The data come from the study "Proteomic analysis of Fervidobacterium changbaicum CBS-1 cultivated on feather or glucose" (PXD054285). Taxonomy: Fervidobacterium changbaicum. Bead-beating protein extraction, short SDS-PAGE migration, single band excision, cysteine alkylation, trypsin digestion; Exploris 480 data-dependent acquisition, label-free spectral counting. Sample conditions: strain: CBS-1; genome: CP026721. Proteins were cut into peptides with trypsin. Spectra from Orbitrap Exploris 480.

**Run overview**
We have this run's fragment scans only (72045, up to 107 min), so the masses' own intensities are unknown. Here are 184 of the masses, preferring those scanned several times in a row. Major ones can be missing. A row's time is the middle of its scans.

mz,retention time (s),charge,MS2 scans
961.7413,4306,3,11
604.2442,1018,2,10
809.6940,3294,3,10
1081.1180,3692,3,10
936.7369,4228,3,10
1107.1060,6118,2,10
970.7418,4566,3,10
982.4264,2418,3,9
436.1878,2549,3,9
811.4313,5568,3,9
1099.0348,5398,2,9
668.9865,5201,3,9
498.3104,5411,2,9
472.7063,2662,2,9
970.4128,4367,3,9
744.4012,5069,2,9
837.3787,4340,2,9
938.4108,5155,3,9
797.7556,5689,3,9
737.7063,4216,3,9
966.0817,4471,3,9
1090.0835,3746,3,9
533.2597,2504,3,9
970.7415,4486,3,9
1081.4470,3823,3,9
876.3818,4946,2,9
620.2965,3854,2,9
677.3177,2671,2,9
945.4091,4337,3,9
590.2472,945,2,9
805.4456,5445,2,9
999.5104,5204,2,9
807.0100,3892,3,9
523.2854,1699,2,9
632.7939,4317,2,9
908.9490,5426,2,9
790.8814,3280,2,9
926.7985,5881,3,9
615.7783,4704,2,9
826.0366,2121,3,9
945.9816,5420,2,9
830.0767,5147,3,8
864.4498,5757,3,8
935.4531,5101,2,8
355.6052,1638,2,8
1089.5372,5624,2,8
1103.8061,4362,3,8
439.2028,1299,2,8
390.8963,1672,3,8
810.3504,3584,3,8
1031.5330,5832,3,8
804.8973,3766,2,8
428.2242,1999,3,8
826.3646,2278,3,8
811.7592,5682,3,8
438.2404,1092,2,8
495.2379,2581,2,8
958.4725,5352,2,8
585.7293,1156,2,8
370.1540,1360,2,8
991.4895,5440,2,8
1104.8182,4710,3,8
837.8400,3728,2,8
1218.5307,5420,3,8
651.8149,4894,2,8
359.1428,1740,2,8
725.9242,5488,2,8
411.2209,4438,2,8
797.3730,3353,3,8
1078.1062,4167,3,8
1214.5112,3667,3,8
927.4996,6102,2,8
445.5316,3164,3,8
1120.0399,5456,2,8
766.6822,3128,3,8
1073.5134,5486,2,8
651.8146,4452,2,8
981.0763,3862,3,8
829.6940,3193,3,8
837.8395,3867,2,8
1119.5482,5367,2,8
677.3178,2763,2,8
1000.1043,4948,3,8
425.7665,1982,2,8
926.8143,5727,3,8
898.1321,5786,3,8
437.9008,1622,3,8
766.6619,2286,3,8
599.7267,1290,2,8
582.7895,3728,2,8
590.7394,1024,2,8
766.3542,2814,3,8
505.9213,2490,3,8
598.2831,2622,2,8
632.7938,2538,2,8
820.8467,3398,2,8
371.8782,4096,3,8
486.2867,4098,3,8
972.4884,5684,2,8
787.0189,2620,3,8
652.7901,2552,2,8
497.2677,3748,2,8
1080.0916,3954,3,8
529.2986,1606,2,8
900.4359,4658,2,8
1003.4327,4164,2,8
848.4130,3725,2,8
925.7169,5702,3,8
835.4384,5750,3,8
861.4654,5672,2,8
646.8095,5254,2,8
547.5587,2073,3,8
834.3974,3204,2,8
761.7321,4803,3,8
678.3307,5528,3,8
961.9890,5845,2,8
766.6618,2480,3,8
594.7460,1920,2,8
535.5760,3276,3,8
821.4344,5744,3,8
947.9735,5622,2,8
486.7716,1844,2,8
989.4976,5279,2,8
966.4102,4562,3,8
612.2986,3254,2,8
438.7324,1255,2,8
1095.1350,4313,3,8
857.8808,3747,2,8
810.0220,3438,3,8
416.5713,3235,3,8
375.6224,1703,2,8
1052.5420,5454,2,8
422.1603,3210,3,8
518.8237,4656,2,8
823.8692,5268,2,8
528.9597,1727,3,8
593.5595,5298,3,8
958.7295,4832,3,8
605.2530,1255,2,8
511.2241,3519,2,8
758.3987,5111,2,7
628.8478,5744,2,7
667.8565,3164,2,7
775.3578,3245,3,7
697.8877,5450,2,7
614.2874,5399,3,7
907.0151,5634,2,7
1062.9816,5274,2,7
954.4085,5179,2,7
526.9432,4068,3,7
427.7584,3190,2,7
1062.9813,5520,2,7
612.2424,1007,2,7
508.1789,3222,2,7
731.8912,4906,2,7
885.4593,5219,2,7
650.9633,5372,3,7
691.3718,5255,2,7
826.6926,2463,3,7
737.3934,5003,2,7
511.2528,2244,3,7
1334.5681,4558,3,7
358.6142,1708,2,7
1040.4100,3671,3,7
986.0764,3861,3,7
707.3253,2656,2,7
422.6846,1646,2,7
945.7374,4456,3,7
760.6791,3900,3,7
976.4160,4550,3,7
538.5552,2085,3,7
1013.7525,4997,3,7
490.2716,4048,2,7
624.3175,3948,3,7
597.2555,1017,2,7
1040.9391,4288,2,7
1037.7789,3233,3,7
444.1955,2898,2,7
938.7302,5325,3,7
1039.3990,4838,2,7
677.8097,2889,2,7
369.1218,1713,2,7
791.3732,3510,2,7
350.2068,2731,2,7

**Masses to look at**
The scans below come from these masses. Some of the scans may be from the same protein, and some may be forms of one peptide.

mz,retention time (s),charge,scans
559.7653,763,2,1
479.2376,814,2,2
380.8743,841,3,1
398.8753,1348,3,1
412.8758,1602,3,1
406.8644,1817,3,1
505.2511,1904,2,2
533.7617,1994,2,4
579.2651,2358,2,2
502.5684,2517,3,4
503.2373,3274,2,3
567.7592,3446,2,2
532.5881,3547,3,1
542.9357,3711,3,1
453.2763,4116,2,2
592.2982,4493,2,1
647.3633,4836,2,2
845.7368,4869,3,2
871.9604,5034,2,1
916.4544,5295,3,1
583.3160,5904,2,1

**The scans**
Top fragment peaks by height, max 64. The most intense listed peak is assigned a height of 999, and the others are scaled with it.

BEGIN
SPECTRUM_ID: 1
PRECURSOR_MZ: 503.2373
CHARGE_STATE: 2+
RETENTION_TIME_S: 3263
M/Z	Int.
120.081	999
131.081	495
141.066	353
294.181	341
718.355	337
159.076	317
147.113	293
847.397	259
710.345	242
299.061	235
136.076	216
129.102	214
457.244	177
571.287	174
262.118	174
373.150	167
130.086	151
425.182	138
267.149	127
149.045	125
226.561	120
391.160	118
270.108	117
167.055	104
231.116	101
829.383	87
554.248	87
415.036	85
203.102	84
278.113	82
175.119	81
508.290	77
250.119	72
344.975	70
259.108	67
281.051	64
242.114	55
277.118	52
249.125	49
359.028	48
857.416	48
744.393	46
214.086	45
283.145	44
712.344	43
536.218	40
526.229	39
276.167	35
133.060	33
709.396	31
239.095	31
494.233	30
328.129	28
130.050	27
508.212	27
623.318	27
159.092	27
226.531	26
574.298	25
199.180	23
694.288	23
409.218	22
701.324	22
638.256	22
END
Matched peaks: imm(F) = 120.08, y1-H2O+ = 129.10, y1-NH3+ = 130.09, a2+ = 131.08, imm(Y) = 136.08, b2-H2O+ = 141.07, y1+ = 147.11, b2+ = 159.08, internal EF-CO = 249.13, internal NY-CO = 250.12, internal EF-H2O = 259.11, internal FN = 262.12, b3-H2O+ = 270.11, internal EF = 277.12, internal NY = 278.11, y2+ = 294.18, internal EFN-H2O = 373.15, internal EFN = 391.16, internal FNY = 425.18, y3+ = 457.24, precursor-H2O++ = 494.23, y4+ = 571.29, b6-H2O+ = 694.29, y5-NH3+ = 701.32, y5+ = 718.36, y6-H2O+ = 829.38, y6+ = 847.40
Sequences that fit:
#1 GTEFNYFK (confidence 99%)

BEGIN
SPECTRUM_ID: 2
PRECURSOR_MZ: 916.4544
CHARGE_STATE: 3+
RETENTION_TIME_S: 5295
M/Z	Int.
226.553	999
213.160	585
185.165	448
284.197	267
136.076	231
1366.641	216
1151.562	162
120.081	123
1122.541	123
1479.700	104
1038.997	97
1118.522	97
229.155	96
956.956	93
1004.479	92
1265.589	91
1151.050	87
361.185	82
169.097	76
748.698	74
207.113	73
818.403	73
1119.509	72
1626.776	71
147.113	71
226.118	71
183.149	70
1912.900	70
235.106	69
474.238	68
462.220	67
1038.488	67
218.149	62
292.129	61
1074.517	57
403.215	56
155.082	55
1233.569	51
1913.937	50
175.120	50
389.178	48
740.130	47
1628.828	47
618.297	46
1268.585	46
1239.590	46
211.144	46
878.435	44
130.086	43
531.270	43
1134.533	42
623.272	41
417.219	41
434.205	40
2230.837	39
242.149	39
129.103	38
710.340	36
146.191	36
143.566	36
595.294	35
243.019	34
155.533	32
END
Matched peaks: imm(F) = 120.08, y1-H2O+ = 129.10, y1-NH3+ = 130.09, imm(Y) = 136.08, y1+ = 147.11, internal GP = 155.08, internal PA = 169.10, a2+ = 185.17, internal AY-CO = 207.11, b2+ = 213.16, y2+ = 218.15, internal GPA = 226.12, internal AY = 235.11, b3+ = 284.20, internal AYG = 292.13, internal AYGP = 389.18, internal GTQF = 434.21, y4+ = 462.22, y7+ = 818.40, y16++ = 956.96, y8+ = 1004.48, y17++ = 1038.49, y17++ iso1 = 1039.00, y9+ = 1118.52, y19++ = 1122.54, y20++ = 1151.05, y10+ = 1265.59, y11+ = 1366.64, y13+ = 1626.78, y16+ = 1912.90
Sequences that fit:
#1 VLAYGPAYGTQFITFNWNNKDEAK (confidence 99%)

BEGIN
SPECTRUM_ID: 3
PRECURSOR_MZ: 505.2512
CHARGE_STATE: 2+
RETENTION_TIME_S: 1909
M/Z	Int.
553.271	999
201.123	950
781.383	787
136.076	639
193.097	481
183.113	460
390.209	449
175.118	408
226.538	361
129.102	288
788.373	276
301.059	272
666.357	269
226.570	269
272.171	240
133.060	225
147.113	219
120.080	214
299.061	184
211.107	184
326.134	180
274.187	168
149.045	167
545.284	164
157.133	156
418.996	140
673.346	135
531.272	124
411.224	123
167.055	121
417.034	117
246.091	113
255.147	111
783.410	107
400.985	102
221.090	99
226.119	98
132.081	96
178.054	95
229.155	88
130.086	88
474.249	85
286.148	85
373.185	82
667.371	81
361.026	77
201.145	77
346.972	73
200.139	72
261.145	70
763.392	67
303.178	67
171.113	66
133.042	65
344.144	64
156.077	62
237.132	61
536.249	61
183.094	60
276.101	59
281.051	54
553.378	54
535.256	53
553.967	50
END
Matched peaks: imm(Y) = 136.08, y1+ = 175.12, a2+ = 201.12, b2-H2O+ = 211.11, y2-NH3+ = 286.15, y2+ = 303.18, b3-H2O+ = 326.13, b3+ = 344.14, y3-NH3+ = 373.19, y3+ = 390.21, y4-H2O+ = 535.26, y4-NH3+ = 536.25, y4+ = 553.27, y5+ = 666.36, y6+ = 781.38
Sequences that fit:
#1 EVDIYSQR (confidence 99%)

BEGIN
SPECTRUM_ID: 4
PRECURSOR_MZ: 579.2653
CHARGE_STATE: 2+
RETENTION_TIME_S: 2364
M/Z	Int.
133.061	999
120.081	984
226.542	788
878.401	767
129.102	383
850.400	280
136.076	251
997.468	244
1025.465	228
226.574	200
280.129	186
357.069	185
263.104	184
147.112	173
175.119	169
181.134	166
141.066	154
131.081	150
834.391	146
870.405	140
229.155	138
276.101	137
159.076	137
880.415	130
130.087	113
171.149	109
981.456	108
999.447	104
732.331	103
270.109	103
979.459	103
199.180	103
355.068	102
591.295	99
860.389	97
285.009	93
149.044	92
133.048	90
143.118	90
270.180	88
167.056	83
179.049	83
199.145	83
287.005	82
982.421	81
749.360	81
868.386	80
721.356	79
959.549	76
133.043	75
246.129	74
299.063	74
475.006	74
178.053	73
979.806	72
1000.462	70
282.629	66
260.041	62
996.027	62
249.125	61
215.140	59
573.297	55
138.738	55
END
Matched peaks: imm(F) = 120.08, a2+ = 131.08, y1+ = 133.06, b2-H2O+ = 141.07, b2+ = 159.08, y2-NH3+ = 263.10, b3-H2O+ = 270.11, y2+ = 280.13, b5+ = 591.30, b7-NH3+ = 732.33, b7+ = 749.36, a8+ = 850.40, b8-H2O+ = 860.39, y7+ = 870.41, b8+ = 878.40, y8-H2O+ = 981.46, y8-NH3+ = 982.42, a9+ = 997.47, y8+ = 999.45, b9+ = 1025.47
Sequences that fit:
#1 GTEFRGTEFN (confidence 99%)

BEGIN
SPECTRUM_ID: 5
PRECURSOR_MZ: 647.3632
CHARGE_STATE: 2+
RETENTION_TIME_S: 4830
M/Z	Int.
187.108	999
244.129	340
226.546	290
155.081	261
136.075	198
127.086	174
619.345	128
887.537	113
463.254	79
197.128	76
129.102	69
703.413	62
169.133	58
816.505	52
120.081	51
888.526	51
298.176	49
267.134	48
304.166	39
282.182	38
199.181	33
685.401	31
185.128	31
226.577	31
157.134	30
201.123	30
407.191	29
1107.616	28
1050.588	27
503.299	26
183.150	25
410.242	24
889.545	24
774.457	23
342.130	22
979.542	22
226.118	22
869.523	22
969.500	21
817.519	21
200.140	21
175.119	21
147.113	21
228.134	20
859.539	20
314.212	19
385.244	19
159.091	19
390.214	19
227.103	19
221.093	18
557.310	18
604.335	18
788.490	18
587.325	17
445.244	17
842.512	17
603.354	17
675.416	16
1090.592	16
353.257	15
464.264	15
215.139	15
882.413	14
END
Matched peaks: imm(F) = 120.08, internal GP-CO = 127.09, imm(Y) = 136.08, internal GP = 155.08, internal LA-CO = 157.13, internal LA = 185.13, y2+ = 187.11, internal IT-H2O = 197.13, internal NI-CO = 200.14, internal TV = 201.12, internal IT = 215.14, internal YG = 221.09, y3-H2O+ = 226.12, internal NI = 228.13, y3+ = 244.13, internal TVLA = 385.24, b3+ = 390.21, y4+ = 407.19, b4+ = 503.30, b5-NH3+ = 587.33, b5+ = 604.34, a6+ = 675.42, b6-H2O+ = 685.40, b6+ = 703.41, b7+ = 816.51, a8+ = 859.54, b8-H2O+ = 869.52, b8+ = 887.54, b9+ = 1050.59, b10-NH3+ = 1090.59, b10+ = 1107.62
Sequences that fit:
#1 KFNITVLAYGPA (confidence 99%)

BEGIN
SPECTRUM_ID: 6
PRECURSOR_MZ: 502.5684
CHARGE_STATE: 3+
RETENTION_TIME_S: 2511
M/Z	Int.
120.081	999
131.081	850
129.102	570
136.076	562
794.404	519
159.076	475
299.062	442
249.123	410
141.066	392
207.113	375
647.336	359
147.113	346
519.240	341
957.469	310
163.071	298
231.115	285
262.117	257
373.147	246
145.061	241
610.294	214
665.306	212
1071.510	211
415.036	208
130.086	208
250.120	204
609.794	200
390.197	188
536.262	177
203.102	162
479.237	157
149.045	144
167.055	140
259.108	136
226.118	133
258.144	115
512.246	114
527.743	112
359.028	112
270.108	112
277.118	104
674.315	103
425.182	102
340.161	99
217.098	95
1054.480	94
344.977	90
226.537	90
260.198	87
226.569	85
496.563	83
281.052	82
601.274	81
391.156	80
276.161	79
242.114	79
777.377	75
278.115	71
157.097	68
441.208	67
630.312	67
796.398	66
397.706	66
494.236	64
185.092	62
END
Relative to scan 1, this peptide measures about 500.22 Da heavier. Shared peaks include scan 1's b2+ and y1+. Shifted by that mass: scan 1's y2+ to 794.40 (y6+ here), y3+ to 957.47 (y7+ here), y4+ to 1071.51 (y8+ here).
Matched peaks: imm(F) = 120.08, y1-H2O+ = 129.10, y1-NH3+ = 130.09, a2+ = 131.08, imm(Y) = 136.08, b2-H2O+ = 141.07, y1+ = 147.11, b2+ = 159.08, internal EF-CO = 249.12, internal NY-CO = 250.12, y2-H2O+ = 258.14, internal EF-H2O = 259.11, internal FN = 262.12, b3-H2O+ = 270.11, internal EF = 277.12, internal NY = 278.12, y3+ = 390.20, y6++ = 397.71, internal FNY = 425.18, y7++ = 479.24, b8++ = 494.24, precursor-H2O+++ = 496.56, y4+ = 519.24, y8-NH3++ = 527.74, y8++ = 536.26, y9-NH3++ = 601.27, y9++ = 609.79, y9++ iso1 = 610.29, y5-NH3+ = 630.31, y5+ = 647.34, y10-H2O++ = 665.31, y10++ = 674.32, y6-NH3+ = 777.38, y6+ = 794.40, y7+ = 957.47, y8-NH3+ = 1054.48, y8+ = 1071.51
Sequences that fit:
#1 GTEFNYFKENEK (confidence 99%)

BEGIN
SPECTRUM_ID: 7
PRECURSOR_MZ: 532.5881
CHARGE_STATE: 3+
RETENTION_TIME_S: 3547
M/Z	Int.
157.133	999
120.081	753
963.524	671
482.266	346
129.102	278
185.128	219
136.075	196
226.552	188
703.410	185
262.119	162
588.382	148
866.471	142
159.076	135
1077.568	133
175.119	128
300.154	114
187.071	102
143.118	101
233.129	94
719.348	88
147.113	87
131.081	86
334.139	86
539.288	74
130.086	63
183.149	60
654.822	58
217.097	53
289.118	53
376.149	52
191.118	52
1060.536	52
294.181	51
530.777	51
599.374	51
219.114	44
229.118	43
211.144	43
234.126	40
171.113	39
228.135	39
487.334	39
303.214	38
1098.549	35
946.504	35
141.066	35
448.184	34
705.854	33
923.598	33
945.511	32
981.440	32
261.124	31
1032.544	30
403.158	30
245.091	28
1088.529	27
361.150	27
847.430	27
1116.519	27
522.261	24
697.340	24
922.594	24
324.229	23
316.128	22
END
Against scan 1, the neutral mass is about 590.28 Da heavier. Recurring here: scan 1's b2+, y1+ and y2+.
Matched peaks: imm(F) = 120.08, y1-H2O+ = 129.10, y1-NH3+ = 130.09, a2+ = 131.08, imm(Y) = 136.08, b2-H2O+ = 141.07, y1+ = 147.11, b2+ = 159.08, y2+ = 294.18, y10++ = 654.82, y11++ = 719.35
Sequences that fit:
#1 GTEFRGTEFNYFK (confidence 70%)
#2 other (confidence 30%)
Likely co-fragmented peptide: AIDAFNPYDTAIKR [z=3] - y1+ = 175.12, b2+ = 185.13, b3+ = 300.15, y2+ = 303.21, y4+ = 487.33, y5+ = 588.38, y6+ = 703.41, y7+ = 866.47, y8+ = 963.52, y9+ = 1077.57

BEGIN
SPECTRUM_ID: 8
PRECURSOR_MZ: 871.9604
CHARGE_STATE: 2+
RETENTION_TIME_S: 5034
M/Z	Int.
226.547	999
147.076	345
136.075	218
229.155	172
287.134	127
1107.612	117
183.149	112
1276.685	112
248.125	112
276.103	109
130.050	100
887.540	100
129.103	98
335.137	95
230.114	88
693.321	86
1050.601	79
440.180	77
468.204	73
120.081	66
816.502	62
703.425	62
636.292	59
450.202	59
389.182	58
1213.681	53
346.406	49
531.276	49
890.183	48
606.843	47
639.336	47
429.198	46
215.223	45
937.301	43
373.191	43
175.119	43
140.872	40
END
Compared with scan 5, this peptide measures about 449.19 Da heavier. The peaks in common include scan 5's b6+, b7+, b8+, b9+ and b10+. Shifted by that mass: scan 5's y2+ to 636.29 (y6+ here), y3+ to 693.32 (y7+ here).
Matched peaks: imm(F) = 120.08, y1-NH3+ = 130.05, imm(Y) = 136.08, y1+ = 147.08, y2-H2O+ = 230.11, y2+ = 248.13, y3-H2O+ = 287.13, b3-NH3+ = 373.19, internal AYGP = 389.18, y4-H2O+ = 450.20, y4+ = 468.20, y6+ = 636.29, y7+ = 693.32, b6+ = 703.43, b7+ = 816.50, b8+ = 887.54, b9+ = 1050.60, b10+ = 1107.61
Sequences that fit:
#1 KFNITVLAYGPAYGTQ (confidence 99%)

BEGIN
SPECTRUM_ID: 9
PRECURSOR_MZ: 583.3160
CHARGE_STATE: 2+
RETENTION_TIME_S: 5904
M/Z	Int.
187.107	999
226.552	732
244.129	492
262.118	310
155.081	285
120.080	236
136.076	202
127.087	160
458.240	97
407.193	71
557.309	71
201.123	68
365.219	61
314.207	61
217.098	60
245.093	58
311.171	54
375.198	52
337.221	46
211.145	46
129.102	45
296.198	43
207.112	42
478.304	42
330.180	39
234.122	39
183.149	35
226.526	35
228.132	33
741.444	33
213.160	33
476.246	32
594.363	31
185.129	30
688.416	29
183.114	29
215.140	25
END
Relative to scan 5, the neutral mass is about 128.09 Da lighter. Recurring here: scan 5's y2+, y3+ and y4+. Shifted by that mass: scan 5's b3+ to 262.12 (b2+ here), b4+ to 375.20 (b3+ here), b5+ to 476.25 (b4+ here), b7+ to 688.42 (b6+ here).
Matched peaks: imm(F) = 120.08, internal GP-CO = 127.09, imm(Y) = 136.08, internal GP = 155.08, internal TV-H2O = 183.11, internal LA = 185.13, y2+ = 187.11, internal TV = 201.12, internal VL = 213.16, internal IT = 215.14, internal NI = 228.13, a2+ = 234.12, y3+ = 244.13, b2-NH3+ = 245.09, b2+ = 262.12, internal ITV-H2O = 296.20, internal ITV = 314.21, b3+ = 375.20, y4+ = 407.19, b4-H2O+ = 458.24, b4+ = 476.25, b5-H2O+ = 557.31, b6+ = 688.42, b7-H2O+ = 741.44
Sequences that fit:
#1 FNITVLAYGPA (confidence 99%)

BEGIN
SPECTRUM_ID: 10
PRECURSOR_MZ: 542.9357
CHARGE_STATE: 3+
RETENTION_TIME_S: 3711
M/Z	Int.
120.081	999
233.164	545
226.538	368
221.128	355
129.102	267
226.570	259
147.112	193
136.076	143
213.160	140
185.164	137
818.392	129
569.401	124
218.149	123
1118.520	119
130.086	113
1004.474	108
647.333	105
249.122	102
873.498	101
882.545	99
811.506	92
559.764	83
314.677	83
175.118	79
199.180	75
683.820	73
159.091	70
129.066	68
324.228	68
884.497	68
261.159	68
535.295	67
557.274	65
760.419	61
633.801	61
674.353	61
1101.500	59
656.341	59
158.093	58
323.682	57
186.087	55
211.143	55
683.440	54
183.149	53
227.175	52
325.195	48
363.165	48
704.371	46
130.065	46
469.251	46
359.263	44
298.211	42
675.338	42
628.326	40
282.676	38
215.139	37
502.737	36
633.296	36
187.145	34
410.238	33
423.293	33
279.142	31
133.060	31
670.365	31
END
Against scan 2, the neutral mass is about 1120.56 Da lighter. Recurring here: that scan's y1+, y2+, y7+, y8+ and y9+.
Matched peaks: imm(F) = 120.08, y1-H2O+ = 129.10, y1-NH3+ = 130.09, y1+ = 147.11, imm(W) = 159.09, internal IT-CO = 187.15, internal IT = 215.14, y2+ = 218.15, internal TF-CO = 221.13, a2+ = 233.16, internal TF = 249.12, b2+ = 261.16, internal TFN = 363.17, y8++ = 502.74, y9++ = 559.76, y10++ = 633.30, y11++ = 683.82, y7+ = 818.39, y8+ = 1004.47, y9-NH3+ = 1101.50, y9+ = 1118.52
Sequences that fit:
#1 FITFNWNNKDEAK (confidence 99%)

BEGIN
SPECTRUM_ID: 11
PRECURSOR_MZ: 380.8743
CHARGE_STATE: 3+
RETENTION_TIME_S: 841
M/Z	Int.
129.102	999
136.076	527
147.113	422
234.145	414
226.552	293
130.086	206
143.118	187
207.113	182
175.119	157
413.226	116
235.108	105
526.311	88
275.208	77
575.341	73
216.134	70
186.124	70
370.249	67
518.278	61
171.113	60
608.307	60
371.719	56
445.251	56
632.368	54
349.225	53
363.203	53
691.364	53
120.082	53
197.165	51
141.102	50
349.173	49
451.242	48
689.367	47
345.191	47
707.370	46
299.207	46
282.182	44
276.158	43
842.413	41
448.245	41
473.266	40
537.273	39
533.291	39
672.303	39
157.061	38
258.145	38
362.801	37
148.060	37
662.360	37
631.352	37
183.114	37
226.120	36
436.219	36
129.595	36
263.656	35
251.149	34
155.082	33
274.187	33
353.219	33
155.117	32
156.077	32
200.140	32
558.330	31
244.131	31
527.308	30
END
Matched peaks: y1-H2O+ = 129.10, y2-NH3++ = 129.60, y1-NH3+ = 130.09, imm(Y) = 136.08, b3-H2O++ = 141.10, y1+ = 147.11, b2-NH3+ = 183.11, b2+ = 200.14, y2+ = 275.21, b3-NH3+ = 282.18, b3+ = 299.21, b4-NH3+ = 353.22, b4+ = 370.25, y4+ = 537.27, y5+ = 608.31, y6-CH4SO+ = 707.37, y7+ = 842.41
Sequences that fit:
#1 KAVAYAM[Oxidation]DKK (confidence 99%)

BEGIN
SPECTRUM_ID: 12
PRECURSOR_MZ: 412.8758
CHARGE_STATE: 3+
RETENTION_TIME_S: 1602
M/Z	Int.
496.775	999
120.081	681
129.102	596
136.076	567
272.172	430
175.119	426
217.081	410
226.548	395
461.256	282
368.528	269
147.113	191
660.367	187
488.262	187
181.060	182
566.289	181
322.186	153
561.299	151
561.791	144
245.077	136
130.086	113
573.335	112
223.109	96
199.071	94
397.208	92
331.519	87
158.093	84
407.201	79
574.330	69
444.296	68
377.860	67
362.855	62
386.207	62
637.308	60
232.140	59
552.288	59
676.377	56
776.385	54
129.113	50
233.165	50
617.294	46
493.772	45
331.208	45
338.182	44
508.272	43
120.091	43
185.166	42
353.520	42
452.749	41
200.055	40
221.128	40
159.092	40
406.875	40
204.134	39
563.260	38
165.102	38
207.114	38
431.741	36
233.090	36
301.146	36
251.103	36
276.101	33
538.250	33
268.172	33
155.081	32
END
Matched peaks: imm(F) = 120.08, imm(R) = 129.11, y1-NH3+ = 158.09, imm(W) = 159.09, y1+ = 175.12, a2+ = 217.08, b2+ = 245.08, y2+ = 322.19, y7+++ = 331.52, y5++ = 397.21, precursor-H2O+++ = 406.88, precursor-NH3+++ = 407.20, y6++ = 461.26, y7-NH3++ = 488.26, y7++ = 496.78, y3+ = 508.27, y8-H2O++ = 552.29, y8++ = 561.30, y4+ = 637.31, y5-NH3+ = 776.39
Sequences that fit:
#1 DEAKREWFR (confidence 99%)

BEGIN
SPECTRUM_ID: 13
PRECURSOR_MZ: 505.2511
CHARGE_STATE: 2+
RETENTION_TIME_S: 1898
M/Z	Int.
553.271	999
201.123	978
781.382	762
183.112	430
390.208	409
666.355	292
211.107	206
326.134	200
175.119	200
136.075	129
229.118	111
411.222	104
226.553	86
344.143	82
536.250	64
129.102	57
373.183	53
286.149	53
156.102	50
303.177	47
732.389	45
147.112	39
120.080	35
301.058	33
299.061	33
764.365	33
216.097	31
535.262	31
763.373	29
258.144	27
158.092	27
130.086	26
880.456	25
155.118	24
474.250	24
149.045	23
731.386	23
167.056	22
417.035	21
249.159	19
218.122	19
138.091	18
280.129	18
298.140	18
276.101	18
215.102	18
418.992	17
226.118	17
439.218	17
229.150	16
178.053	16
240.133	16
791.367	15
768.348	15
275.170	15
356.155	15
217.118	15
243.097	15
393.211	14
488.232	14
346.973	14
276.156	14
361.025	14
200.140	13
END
Same precursor as scan 3 and at about the same time. Recurring here: scan 3's b3+, y1+, y2+, y3+, y4+, y5+ and y6+.
Matched peaks: imm(Y) = 136.08, y1-NH3+ = 158.09, y1+ = 175.12, a2+ = 201.12, b2-H2O+ = 211.11, internal VD = 215.10, internal SQ = 216.10, b2+ = 229.12, y2-NH3+ = 286.15, y2+ = 303.18, b3-H2O+ = 326.13, b3+ = 344.14, y3-NH3+ = 373.18, y3+ = 390.21, b4-H2O+ = 439.22, y4-H2O+ = 535.26, y4-NH3+ = 536.25, y4+ = 553.27, y5+ = 666.36, y6-H2O+ = 763.37, y6+ = 781.38, y7+ = 880.46
Sequences that fit:
#1 EVDIYSQR (confidence 99%)

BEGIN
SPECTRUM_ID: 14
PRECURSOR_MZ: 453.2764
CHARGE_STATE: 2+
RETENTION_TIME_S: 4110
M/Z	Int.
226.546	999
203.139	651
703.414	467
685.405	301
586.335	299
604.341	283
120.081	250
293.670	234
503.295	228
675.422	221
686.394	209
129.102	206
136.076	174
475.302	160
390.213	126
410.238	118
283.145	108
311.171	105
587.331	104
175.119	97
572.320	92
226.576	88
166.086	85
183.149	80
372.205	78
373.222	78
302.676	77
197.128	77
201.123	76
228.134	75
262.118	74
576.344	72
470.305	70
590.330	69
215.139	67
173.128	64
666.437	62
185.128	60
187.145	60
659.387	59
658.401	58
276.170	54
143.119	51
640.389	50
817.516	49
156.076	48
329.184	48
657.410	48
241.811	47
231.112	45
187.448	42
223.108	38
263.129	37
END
Relative to scan 5, this peptide measures about 388.17 Da lighter. Recurring here: that scan's b3+, b4+, b5+ and b6+.
Matched peaks: imm(F) = 120.08, internal TV-CO = 173.13, y2-H2O+ = 185.13, internal IT-CO = 187.15, internal IT-H2O = 197.13, internal TV = 201.12, y2+ = 203.14, internal IT = 215.14, internal NI = 228.13, internal FN = 262.12, b2+ = 276.17, b5-H2O++ = 293.67, b5++ = 302.68, internal NIT-H2O = 311.17, internal NIT = 329.18, b3-H2O+ = 372.21, b3+ = 390.21, a4+ = 475.30, b4+ = 503.30, b5-H2O+ = 586.34, b5+ = 604.34, a6+ = 675.42, b6-H2O+ = 685.41, b6+ = 703.41
Sequences that fit:
#1 KFNITVLA (confidence 98%)

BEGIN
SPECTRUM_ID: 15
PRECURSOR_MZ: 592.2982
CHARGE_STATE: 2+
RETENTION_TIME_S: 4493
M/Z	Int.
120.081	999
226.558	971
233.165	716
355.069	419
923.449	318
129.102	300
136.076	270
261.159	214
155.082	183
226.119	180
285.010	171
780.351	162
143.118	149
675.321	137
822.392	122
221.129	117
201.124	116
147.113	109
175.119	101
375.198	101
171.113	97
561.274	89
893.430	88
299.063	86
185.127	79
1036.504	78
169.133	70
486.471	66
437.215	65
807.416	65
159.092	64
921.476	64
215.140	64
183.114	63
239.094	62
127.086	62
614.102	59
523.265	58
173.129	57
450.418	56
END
Compared with scan 10, this peptide measures about 443.20 Da lighter. Recurring here: that scan's b2+ and y1+. Shifted by that mass: scan 10's y7+ to 375.20 (y3+ here), y8+ to 561.27 (y4+ here), y9+ to 675.32 (y5+ here).
Matched peaks: imm(F) = 120.08, y1-H2O+ = 129.10, y1+ = 147.11, imm(W) = 159.09, internal IT = 215.14, a2+ = 233.17, b2+ = 261.16, y3+ = 375.20, y4+ = 561.27, y5+ = 675.32, y6+ = 822.39, b7+ = 923.45, y8+ = 1036.50
Sequences that fit:
#1 FITFNWNNK (confidence 99%)

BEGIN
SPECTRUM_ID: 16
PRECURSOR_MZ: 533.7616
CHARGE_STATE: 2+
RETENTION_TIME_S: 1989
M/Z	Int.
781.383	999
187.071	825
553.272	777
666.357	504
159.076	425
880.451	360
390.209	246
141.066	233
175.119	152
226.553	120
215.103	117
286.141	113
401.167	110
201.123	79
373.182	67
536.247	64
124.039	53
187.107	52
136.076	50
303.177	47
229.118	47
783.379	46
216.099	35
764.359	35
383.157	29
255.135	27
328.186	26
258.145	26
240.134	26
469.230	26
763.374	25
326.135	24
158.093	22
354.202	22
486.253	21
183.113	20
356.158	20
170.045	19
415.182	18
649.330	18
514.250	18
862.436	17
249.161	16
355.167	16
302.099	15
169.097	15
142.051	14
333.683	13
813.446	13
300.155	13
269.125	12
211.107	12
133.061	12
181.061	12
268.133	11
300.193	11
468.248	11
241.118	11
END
Compared with scan 3, the neutral mass is about 57.02 Da heavier. The peaks in common include scan 3's y1+, y2+, y3+, y4+, y5+ and y6+. Moved by the same mass: that scan's b3+ to 401.17 (b4+ here).
Matched peaks: imm(Y) = 136.08, y1-NH3+ = 158.09, a2+ = 159.08, y1+ = 175.12, b2+ = 187.07, internal VD-CO = 187.11, internal EV-CO = 201.12, internal EV-H2O = 211.11, internal VD = 215.10, internal SQ = 216.10, internal EV = 229.12, a3+ = 258.15, b3+ = 286.14, y2+ = 303.18, internal VDI = 328.19, y5++ = 333.68, y3-NH3+ = 373.18, b4-H2O+ = 383.16, y3+ = 390.21, b4+ = 401.17, a5+ = 486.25, b5+ = 514.25, y4-NH3+ = 536.25, y4+ = 553.27, y5-NH3+ = 649.33, y5+ = 666.36, y6-H2O+ = 763.37, y6+ = 781.38, y7-H2O+ = 862.44, y7+ = 880.45
Sequences that fit:
#1 GEVDIYSQR (confidence 99%)

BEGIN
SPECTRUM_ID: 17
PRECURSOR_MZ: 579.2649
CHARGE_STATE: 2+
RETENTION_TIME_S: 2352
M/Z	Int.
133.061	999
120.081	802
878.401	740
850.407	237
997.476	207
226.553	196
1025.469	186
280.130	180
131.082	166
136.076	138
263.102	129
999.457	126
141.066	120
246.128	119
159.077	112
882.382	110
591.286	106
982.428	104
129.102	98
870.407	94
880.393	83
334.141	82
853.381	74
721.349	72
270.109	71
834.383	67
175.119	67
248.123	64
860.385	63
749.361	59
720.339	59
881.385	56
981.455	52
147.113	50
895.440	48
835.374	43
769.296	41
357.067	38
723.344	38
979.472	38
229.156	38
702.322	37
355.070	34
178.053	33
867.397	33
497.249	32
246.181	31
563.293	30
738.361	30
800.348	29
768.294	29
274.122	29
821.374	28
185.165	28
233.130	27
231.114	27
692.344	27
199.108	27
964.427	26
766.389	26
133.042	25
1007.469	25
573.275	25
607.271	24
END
The same precursor as scan 4 and at about the same time. Shared peaks include that scan's b5+, b7+, b8+, b9+, y1+, y2+, y7+ and y8+.
Matched peaks: imm(F) = 120.08, a2+ = 131.08, y1+ = 133.06, b2-H2O+ = 141.07, b2+ = 159.08, y2-NH3+ = 263.10, b3-H2O+ = 270.11, y2+ = 280.13, a5+ = 563.29, b5-H2O+ = 573.28, b5+ = 591.29, y6+ = 723.34, b7+ = 749.36, a8+ = 850.41, y7-NH3+ = 853.38, b8-H2O+ = 860.39, y7+ = 870.41, b8+ = 878.40, y8-H2O+ = 981.46, y8-NH3+ = 982.43, a9+ = 997.48, y8+ = 999.46, b9-H2O+ = 1007.47, b9+ = 1025.47
Sequences that fit:
#1 GTEFRGTEFN (confidence 99%)

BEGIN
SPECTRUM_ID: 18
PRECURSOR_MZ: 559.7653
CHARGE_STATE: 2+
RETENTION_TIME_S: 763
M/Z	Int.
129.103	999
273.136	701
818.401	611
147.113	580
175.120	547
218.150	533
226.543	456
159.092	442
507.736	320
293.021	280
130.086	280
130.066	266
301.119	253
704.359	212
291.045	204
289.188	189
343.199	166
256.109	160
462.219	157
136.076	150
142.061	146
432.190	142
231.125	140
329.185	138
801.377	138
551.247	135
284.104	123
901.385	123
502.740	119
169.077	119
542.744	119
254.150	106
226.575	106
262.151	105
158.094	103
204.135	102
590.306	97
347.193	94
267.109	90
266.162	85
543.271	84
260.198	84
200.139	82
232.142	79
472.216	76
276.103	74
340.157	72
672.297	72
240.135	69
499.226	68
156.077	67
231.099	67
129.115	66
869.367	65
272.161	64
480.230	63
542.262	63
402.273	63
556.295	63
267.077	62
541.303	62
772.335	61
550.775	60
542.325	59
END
Compared with scan 10, the neutral mass is about 508.27 Da lighter. Shared peaks include scan 10's y1+, y2+, y7+ and y8++.
Matched peaks: y1-H2O+ = 129.10, y1-NH3+ = 130.09, y1+ = 147.11, imm(W) = 159.09, y2-H2O+ = 200.14, y2+ = 218.15, a2+ = 273.14, b2-NH3+ = 284.10, y3-H2O+ = 329.19, y3+ = 347.19, y4+ = 462.22, internal NNKD = 472.22, y8++ = 502.74, internal WNNK = 543.27, precursor-NH3++ = 551.25, y5+ = 590.31, y6+ = 704.36, b6+ = 772.34, y7-NH3+ = 801.38, y7+ = 818.40, b7+ = 901.39
Sequences that fit:
#1 NWNNKDEAK (confidence 99%)

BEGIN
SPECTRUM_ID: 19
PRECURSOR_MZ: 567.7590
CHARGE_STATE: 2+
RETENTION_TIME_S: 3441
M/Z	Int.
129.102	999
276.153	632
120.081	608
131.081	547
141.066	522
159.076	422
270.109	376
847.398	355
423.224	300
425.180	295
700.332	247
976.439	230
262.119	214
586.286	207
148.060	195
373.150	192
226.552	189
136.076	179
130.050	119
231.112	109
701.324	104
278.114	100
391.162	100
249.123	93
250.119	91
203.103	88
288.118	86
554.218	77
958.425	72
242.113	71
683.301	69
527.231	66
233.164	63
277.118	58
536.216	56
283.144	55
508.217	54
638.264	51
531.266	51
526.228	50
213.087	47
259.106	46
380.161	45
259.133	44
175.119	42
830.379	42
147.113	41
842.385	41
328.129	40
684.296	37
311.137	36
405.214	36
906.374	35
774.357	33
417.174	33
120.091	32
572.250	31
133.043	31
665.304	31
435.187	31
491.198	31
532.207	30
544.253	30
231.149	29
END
Relative to scan 1, this peptide measures about 129.04 Da heavier. The peaks in common include that scan's b2+. Shifted by that mass: that scan's y1+ to 276.15 (y2+ here), y2+ to 423.22 (y3+ here), y3+ to 586.29 (y4+ here), y4+ to 700.33 (y5+ here), y5+ to 847.40 (y6+ here).
Matched peaks: imm(F) = 120.08, y1-H2O+ = 130.05, a2+ = 131.08, imm(Y) = 136.08, b2-H2O+ = 141.07, y1+ = 148.06, b2+ = 159.08, internal EF-CO = 249.12, internal NY-CO = 250.12, internal EF-H2O = 259.11, internal FN = 262.12, b3-H2O+ = 270.11, y2+ = 276.15, internal EF = 277.12, internal NY = 278.11, internal YF-CO = 283.14, b3+ = 288.12, internal YF = 311.14, internal EFN-H2O = 373.15, internal EFN = 391.16, y3-H2O+ = 405.21, b4-H2O+ = 417.17, y3+ = 423.22, internal FNY = 425.18, b4+ = 435.19, b5-NH3+ = 532.21, internal FNYF = 572.25, y4+ = 586.29, y5-NH3+ = 683.30, y5+ = 700.33, y6+ = 847.40, y7-H2O+ = 958.43, y7+ = 976.44
Sequences that fit:
#1 GTEFNYFKE (confidence 99%)

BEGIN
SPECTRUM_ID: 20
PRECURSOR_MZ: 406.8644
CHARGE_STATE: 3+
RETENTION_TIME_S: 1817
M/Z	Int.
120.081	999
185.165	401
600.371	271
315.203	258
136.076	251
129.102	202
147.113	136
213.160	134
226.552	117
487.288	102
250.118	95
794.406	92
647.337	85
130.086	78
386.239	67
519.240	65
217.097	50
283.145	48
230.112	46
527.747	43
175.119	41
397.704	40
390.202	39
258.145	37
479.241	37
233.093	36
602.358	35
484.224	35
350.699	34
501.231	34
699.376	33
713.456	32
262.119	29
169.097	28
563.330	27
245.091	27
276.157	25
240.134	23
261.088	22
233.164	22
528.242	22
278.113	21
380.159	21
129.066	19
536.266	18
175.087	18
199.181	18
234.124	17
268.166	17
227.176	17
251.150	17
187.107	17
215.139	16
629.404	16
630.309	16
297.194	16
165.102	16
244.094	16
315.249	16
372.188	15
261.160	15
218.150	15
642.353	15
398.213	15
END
Against scan 6, this peptide measures about 287.11 Da lighter. Shared peaks include scan 6's y1+, y3+, y4+, y5+, y6+, y6++, y7++ and y8++.
Matched peaks: imm(F) = 120.08, y1-H2O+ = 129.10, y1-NH3+ = 130.09, imm(Y) = 136.08, y1+ = 147.11, a2+ = 234.12, internal EN = 244.09, b2-NH3+ = 245.09, internal NY-CO = 250.12, y2-H2O+ = 258.15, b2+ = 262.12, y2+ = 276.16, internal NY = 278.11, y3-H2O+ = 372.19, y3+ = 390.20, y6++ = 397.70, y7++ = 479.24, y4-H2O+ = 501.23, y4+ = 519.24, y8-NH3++ = 527.75, y8++ = 536.27, y5-NH3+ = 630.31, y5+ = 647.34, y6+ = 794.41
Sequences that fit:
#1 FNYFKENEK (confidence 99%)

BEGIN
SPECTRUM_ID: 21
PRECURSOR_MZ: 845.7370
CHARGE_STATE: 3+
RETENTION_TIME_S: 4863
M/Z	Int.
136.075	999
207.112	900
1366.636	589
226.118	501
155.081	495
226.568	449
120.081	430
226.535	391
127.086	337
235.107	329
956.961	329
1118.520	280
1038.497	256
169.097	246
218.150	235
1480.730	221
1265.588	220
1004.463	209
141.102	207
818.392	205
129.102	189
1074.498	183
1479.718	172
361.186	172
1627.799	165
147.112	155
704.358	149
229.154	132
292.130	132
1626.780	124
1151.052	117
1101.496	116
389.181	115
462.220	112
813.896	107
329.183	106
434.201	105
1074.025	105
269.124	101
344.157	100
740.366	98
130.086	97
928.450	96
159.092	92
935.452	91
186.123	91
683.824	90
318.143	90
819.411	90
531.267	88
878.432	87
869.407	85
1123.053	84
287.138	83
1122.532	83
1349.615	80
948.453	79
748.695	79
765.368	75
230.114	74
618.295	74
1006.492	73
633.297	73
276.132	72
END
Compared with scan 2, this peptide measures about 212.15 Da lighter. The peaks in common include scan 2's y9+, y10+, y11+, y13+, y16++, y17++, y19++ and y20++.
Matched peaks: imm(F) = 120.08, internal GP-CO = 127.09, y1-H2O+ = 129.10, y1-NH3+ = 130.09, imm(Y) = 136.08, internal PA-CO = 141.10, y1+ = 147.11, internal GP = 155.08, imm(W) = 159.09, internal PA = 169.10, a2+ = 207.11, y2+ = 218.15, internal GPA = 226.12, internal TQ = 230.11, b2+ = 235.11, internal QF = 276.13, b3+ = 292.13, internal YGP = 318.14, y3-H2O+ = 329.18, a4+ = 361.19, b4+ = 389.18, internal GTQF = 434.20, y4+ = 462.22, y10++ = 633.30, y11++ = 683.82, y6+ = 704.36, y12++ = 740.37, y19+++ = 748.70, y13++ = 813.90, y7+ = 818.39, y14-NH3++ = 869.41, y15++ = 928.45, y16-NH3++ = 948.45, y16++ = 956.96, y8+ = 1004.46, y17++ = 1038.50, y18++ = 1074.03, y9-NH3+ = 1101.50, y9+ = 1118.52, y19++ = 1122.53, y20++ = 1151.05, y10+ = 1265.59, y11-NH3+ = 1349.62, y11+ = 1366.64, y12+ = 1479.72, y12+ iso1 = 1480.73, y13+ = 1626.78
Sequences that fit:
#1 AYGPAYGTQFITFNWNNKDEAK (confidence 99%)

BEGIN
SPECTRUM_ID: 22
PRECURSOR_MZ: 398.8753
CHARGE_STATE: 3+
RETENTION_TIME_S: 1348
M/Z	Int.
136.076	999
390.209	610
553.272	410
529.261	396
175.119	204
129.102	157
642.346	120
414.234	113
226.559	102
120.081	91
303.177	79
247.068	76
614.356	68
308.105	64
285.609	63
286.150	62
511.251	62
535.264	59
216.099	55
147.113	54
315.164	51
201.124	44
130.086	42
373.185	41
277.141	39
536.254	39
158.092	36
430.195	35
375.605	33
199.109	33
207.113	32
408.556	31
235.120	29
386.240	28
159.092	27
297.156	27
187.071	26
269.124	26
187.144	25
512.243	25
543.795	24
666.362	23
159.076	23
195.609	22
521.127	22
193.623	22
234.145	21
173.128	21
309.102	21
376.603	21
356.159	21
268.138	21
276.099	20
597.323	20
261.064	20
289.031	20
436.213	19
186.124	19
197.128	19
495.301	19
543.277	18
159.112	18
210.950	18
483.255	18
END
Relative to scan 16, the neutral mass is about 128.10 Da heavier. Recurring here: that scan's y1+, y2+, y3+, y4+ and y5+. Shifted by that mass: scan 16's b2+ to 315.16 (b3+ here), b3+ to 414.23 (b4+ here), b4+ to 529.26 (b5+ here), b5+ to 642.35 (b6+ here).
Matched peaks: imm(Y) = 136.08, y1-NH3+ = 158.09, internal GE-CO = 159.08, y1+ = 175.12, b2+ = 186.12, internal GE = 187.07, y3++ = 195.61, b4-NH3++ = 199.11, internal SQ = 216.10, y4++ = 277.14, y2-NH3+ = 286.15, b3-H2O+ = 297.16, y2+ = 303.18, b3+ = 315.16, y3-NH3+ = 373.19, a4+ = 386.24, y3+ = 390.21, b4+ = 414.23, b5-H2O+ = 511.25, b5+ = 529.26, y4-H2O+ = 535.26, y4+ = 553.27, b6+ = 642.35, y5+ = 666.36
Sequences that fit:
#1 KGEVDIYSQR (confidence 99%)

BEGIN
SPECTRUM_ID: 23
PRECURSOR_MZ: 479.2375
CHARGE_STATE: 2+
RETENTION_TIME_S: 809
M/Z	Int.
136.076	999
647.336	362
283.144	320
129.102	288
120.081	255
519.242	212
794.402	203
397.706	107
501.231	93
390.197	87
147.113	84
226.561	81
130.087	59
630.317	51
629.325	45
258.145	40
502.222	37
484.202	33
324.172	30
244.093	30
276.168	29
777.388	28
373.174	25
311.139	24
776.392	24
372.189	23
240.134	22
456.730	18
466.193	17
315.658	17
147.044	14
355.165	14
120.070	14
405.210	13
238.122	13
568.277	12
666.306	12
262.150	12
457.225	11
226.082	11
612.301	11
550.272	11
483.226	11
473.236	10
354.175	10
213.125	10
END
Compared with scan 20, the neutral mass is about 261.11 Da lighter. The peaks in common include scan 20's y1+, y3+, y4+, y5+, y6+ and y6++.
Matched peaks: imm(F) = 120.08, y1-H2O+ = 129.10, y1-NH3+ = 130.09, imm(Y) = 136.08, y1+ = 147.11, internal EN-H2O = 226.08, internal EN = 244.09, y2-H2O+ = 258.15, internal FK = 276.17, a2+ = 283.14, b2+ = 311.14, y5-NH3++ = 315.66, y5++ = 324.17, y3-H2O+ = 372.19, y3-NH3+ = 373.17, y3+ = 390.20, y6++ = 397.71, y4-H2O+ = 501.23, y4+ = 519.24, b4-H2O+ = 550.27, b4+ = 568.28, y5-H2O+ = 629.33, y5+ = 647.34, y6-H2O+ = 776.39, y6+ = 794.40
Sequences that fit:
#1 YFKENEK (confidence 99%)

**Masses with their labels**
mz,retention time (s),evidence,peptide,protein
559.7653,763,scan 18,NWNNKDEAK,Peptide ABC transporter substrate-binding protein (A0ABX5QSF3)
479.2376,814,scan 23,YFKENEK,Peptide ABC transporter substrate-binding protein (A0ABX5QSF3)
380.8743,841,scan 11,KAVAYAM[Oxidation]DKK,Peptide ABC transporter substrate-binding protein (A0ABX5QSF3)
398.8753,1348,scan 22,KGEVDIYSQR,Peptide ABC transporter substrate-binding protein (A0ABX5QSF3)
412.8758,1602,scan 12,DEAKREWFR,Peptide ABC transporter substrate-binding protein (A0ABX5QSF3)
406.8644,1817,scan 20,FNYFKENEK,Peptide ABC transporter substrate-binding protein (A0ABX5QSF3)
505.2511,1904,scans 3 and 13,EVDIYSQR,Peptide ABC transporter substrate-binding protein (A0ABX5QSF3)
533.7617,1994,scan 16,GEVDIYSQR,Peptide ABC transporter substrate-binding protein (A0ABX5QSF3)
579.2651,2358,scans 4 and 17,GTEFRGTEFN,Peptide ABC transporter substrate-binding protein (A0ABX5QSF3)
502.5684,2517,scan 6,GTEFNYFKENEK,Peptide ABC transporter substrate-binding protein (A0ABX5QSF3)
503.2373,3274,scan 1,GTEFNYFK,Peptide ABC transporter substrate-binding protein (A0ABX5QSF3)
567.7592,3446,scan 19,GTEFNYFKE,Peptide ABC transporter substrate-binding protein (A0ABX5QSF3)
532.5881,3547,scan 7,GTEFRGTEFNYFK (uncertain),"Peptide ABC transporter substrate-binding protein (A0ABX5QSF3), if the peptide is right"
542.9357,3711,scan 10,FITFNWNNKDEAK,Peptide ABC transporter substrate-binding protein (A0ABX5QSF3)
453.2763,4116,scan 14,KFNITVLA,Peptide ABC transporter substrate-binding protein (A0ABX5QSF3)
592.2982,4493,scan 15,FITFNWNNK,Peptide ABC transporter substrate-binding protein (A0ABX5QSF3)
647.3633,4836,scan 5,KFNITVLAYGPA,Peptide ABC transporter substrate-binding protein (A0ABX5QSF3)
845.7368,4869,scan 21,AYGPAYGTQFITFNWNNKDEAK,Peptide ABC transporter substrate-binding protein (A0ABX5QSF3)
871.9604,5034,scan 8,KFNITVLAYGPAYGTQ,Peptide ABC transporter substrate-binding protein (A0ABX5QSF3)
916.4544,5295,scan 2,VLAYGPAYGTQFITFNWNNKDEAK,Peptide ABC transporter substrate-binding protein (A0ABX5QSF3)
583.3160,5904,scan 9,FNITVLAYGPA,Peptide ABC transporter substrate-binding protein (A0ABX5QSF3)

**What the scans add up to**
- Scans 1, 2, 3, 4, 5, 6, 8, 9, 10, 11, 12, 13, 14, 15, 16, 17, 18, 19, 20, 21, 22 and 23: 20 peptides of Peptide ABC transporter substrate-binding protein (CBS1_06675, A0ABX5QSF3). These scans cover residues 267-327 and 333-342 of its 582 residues. Scan 7 may belong here too.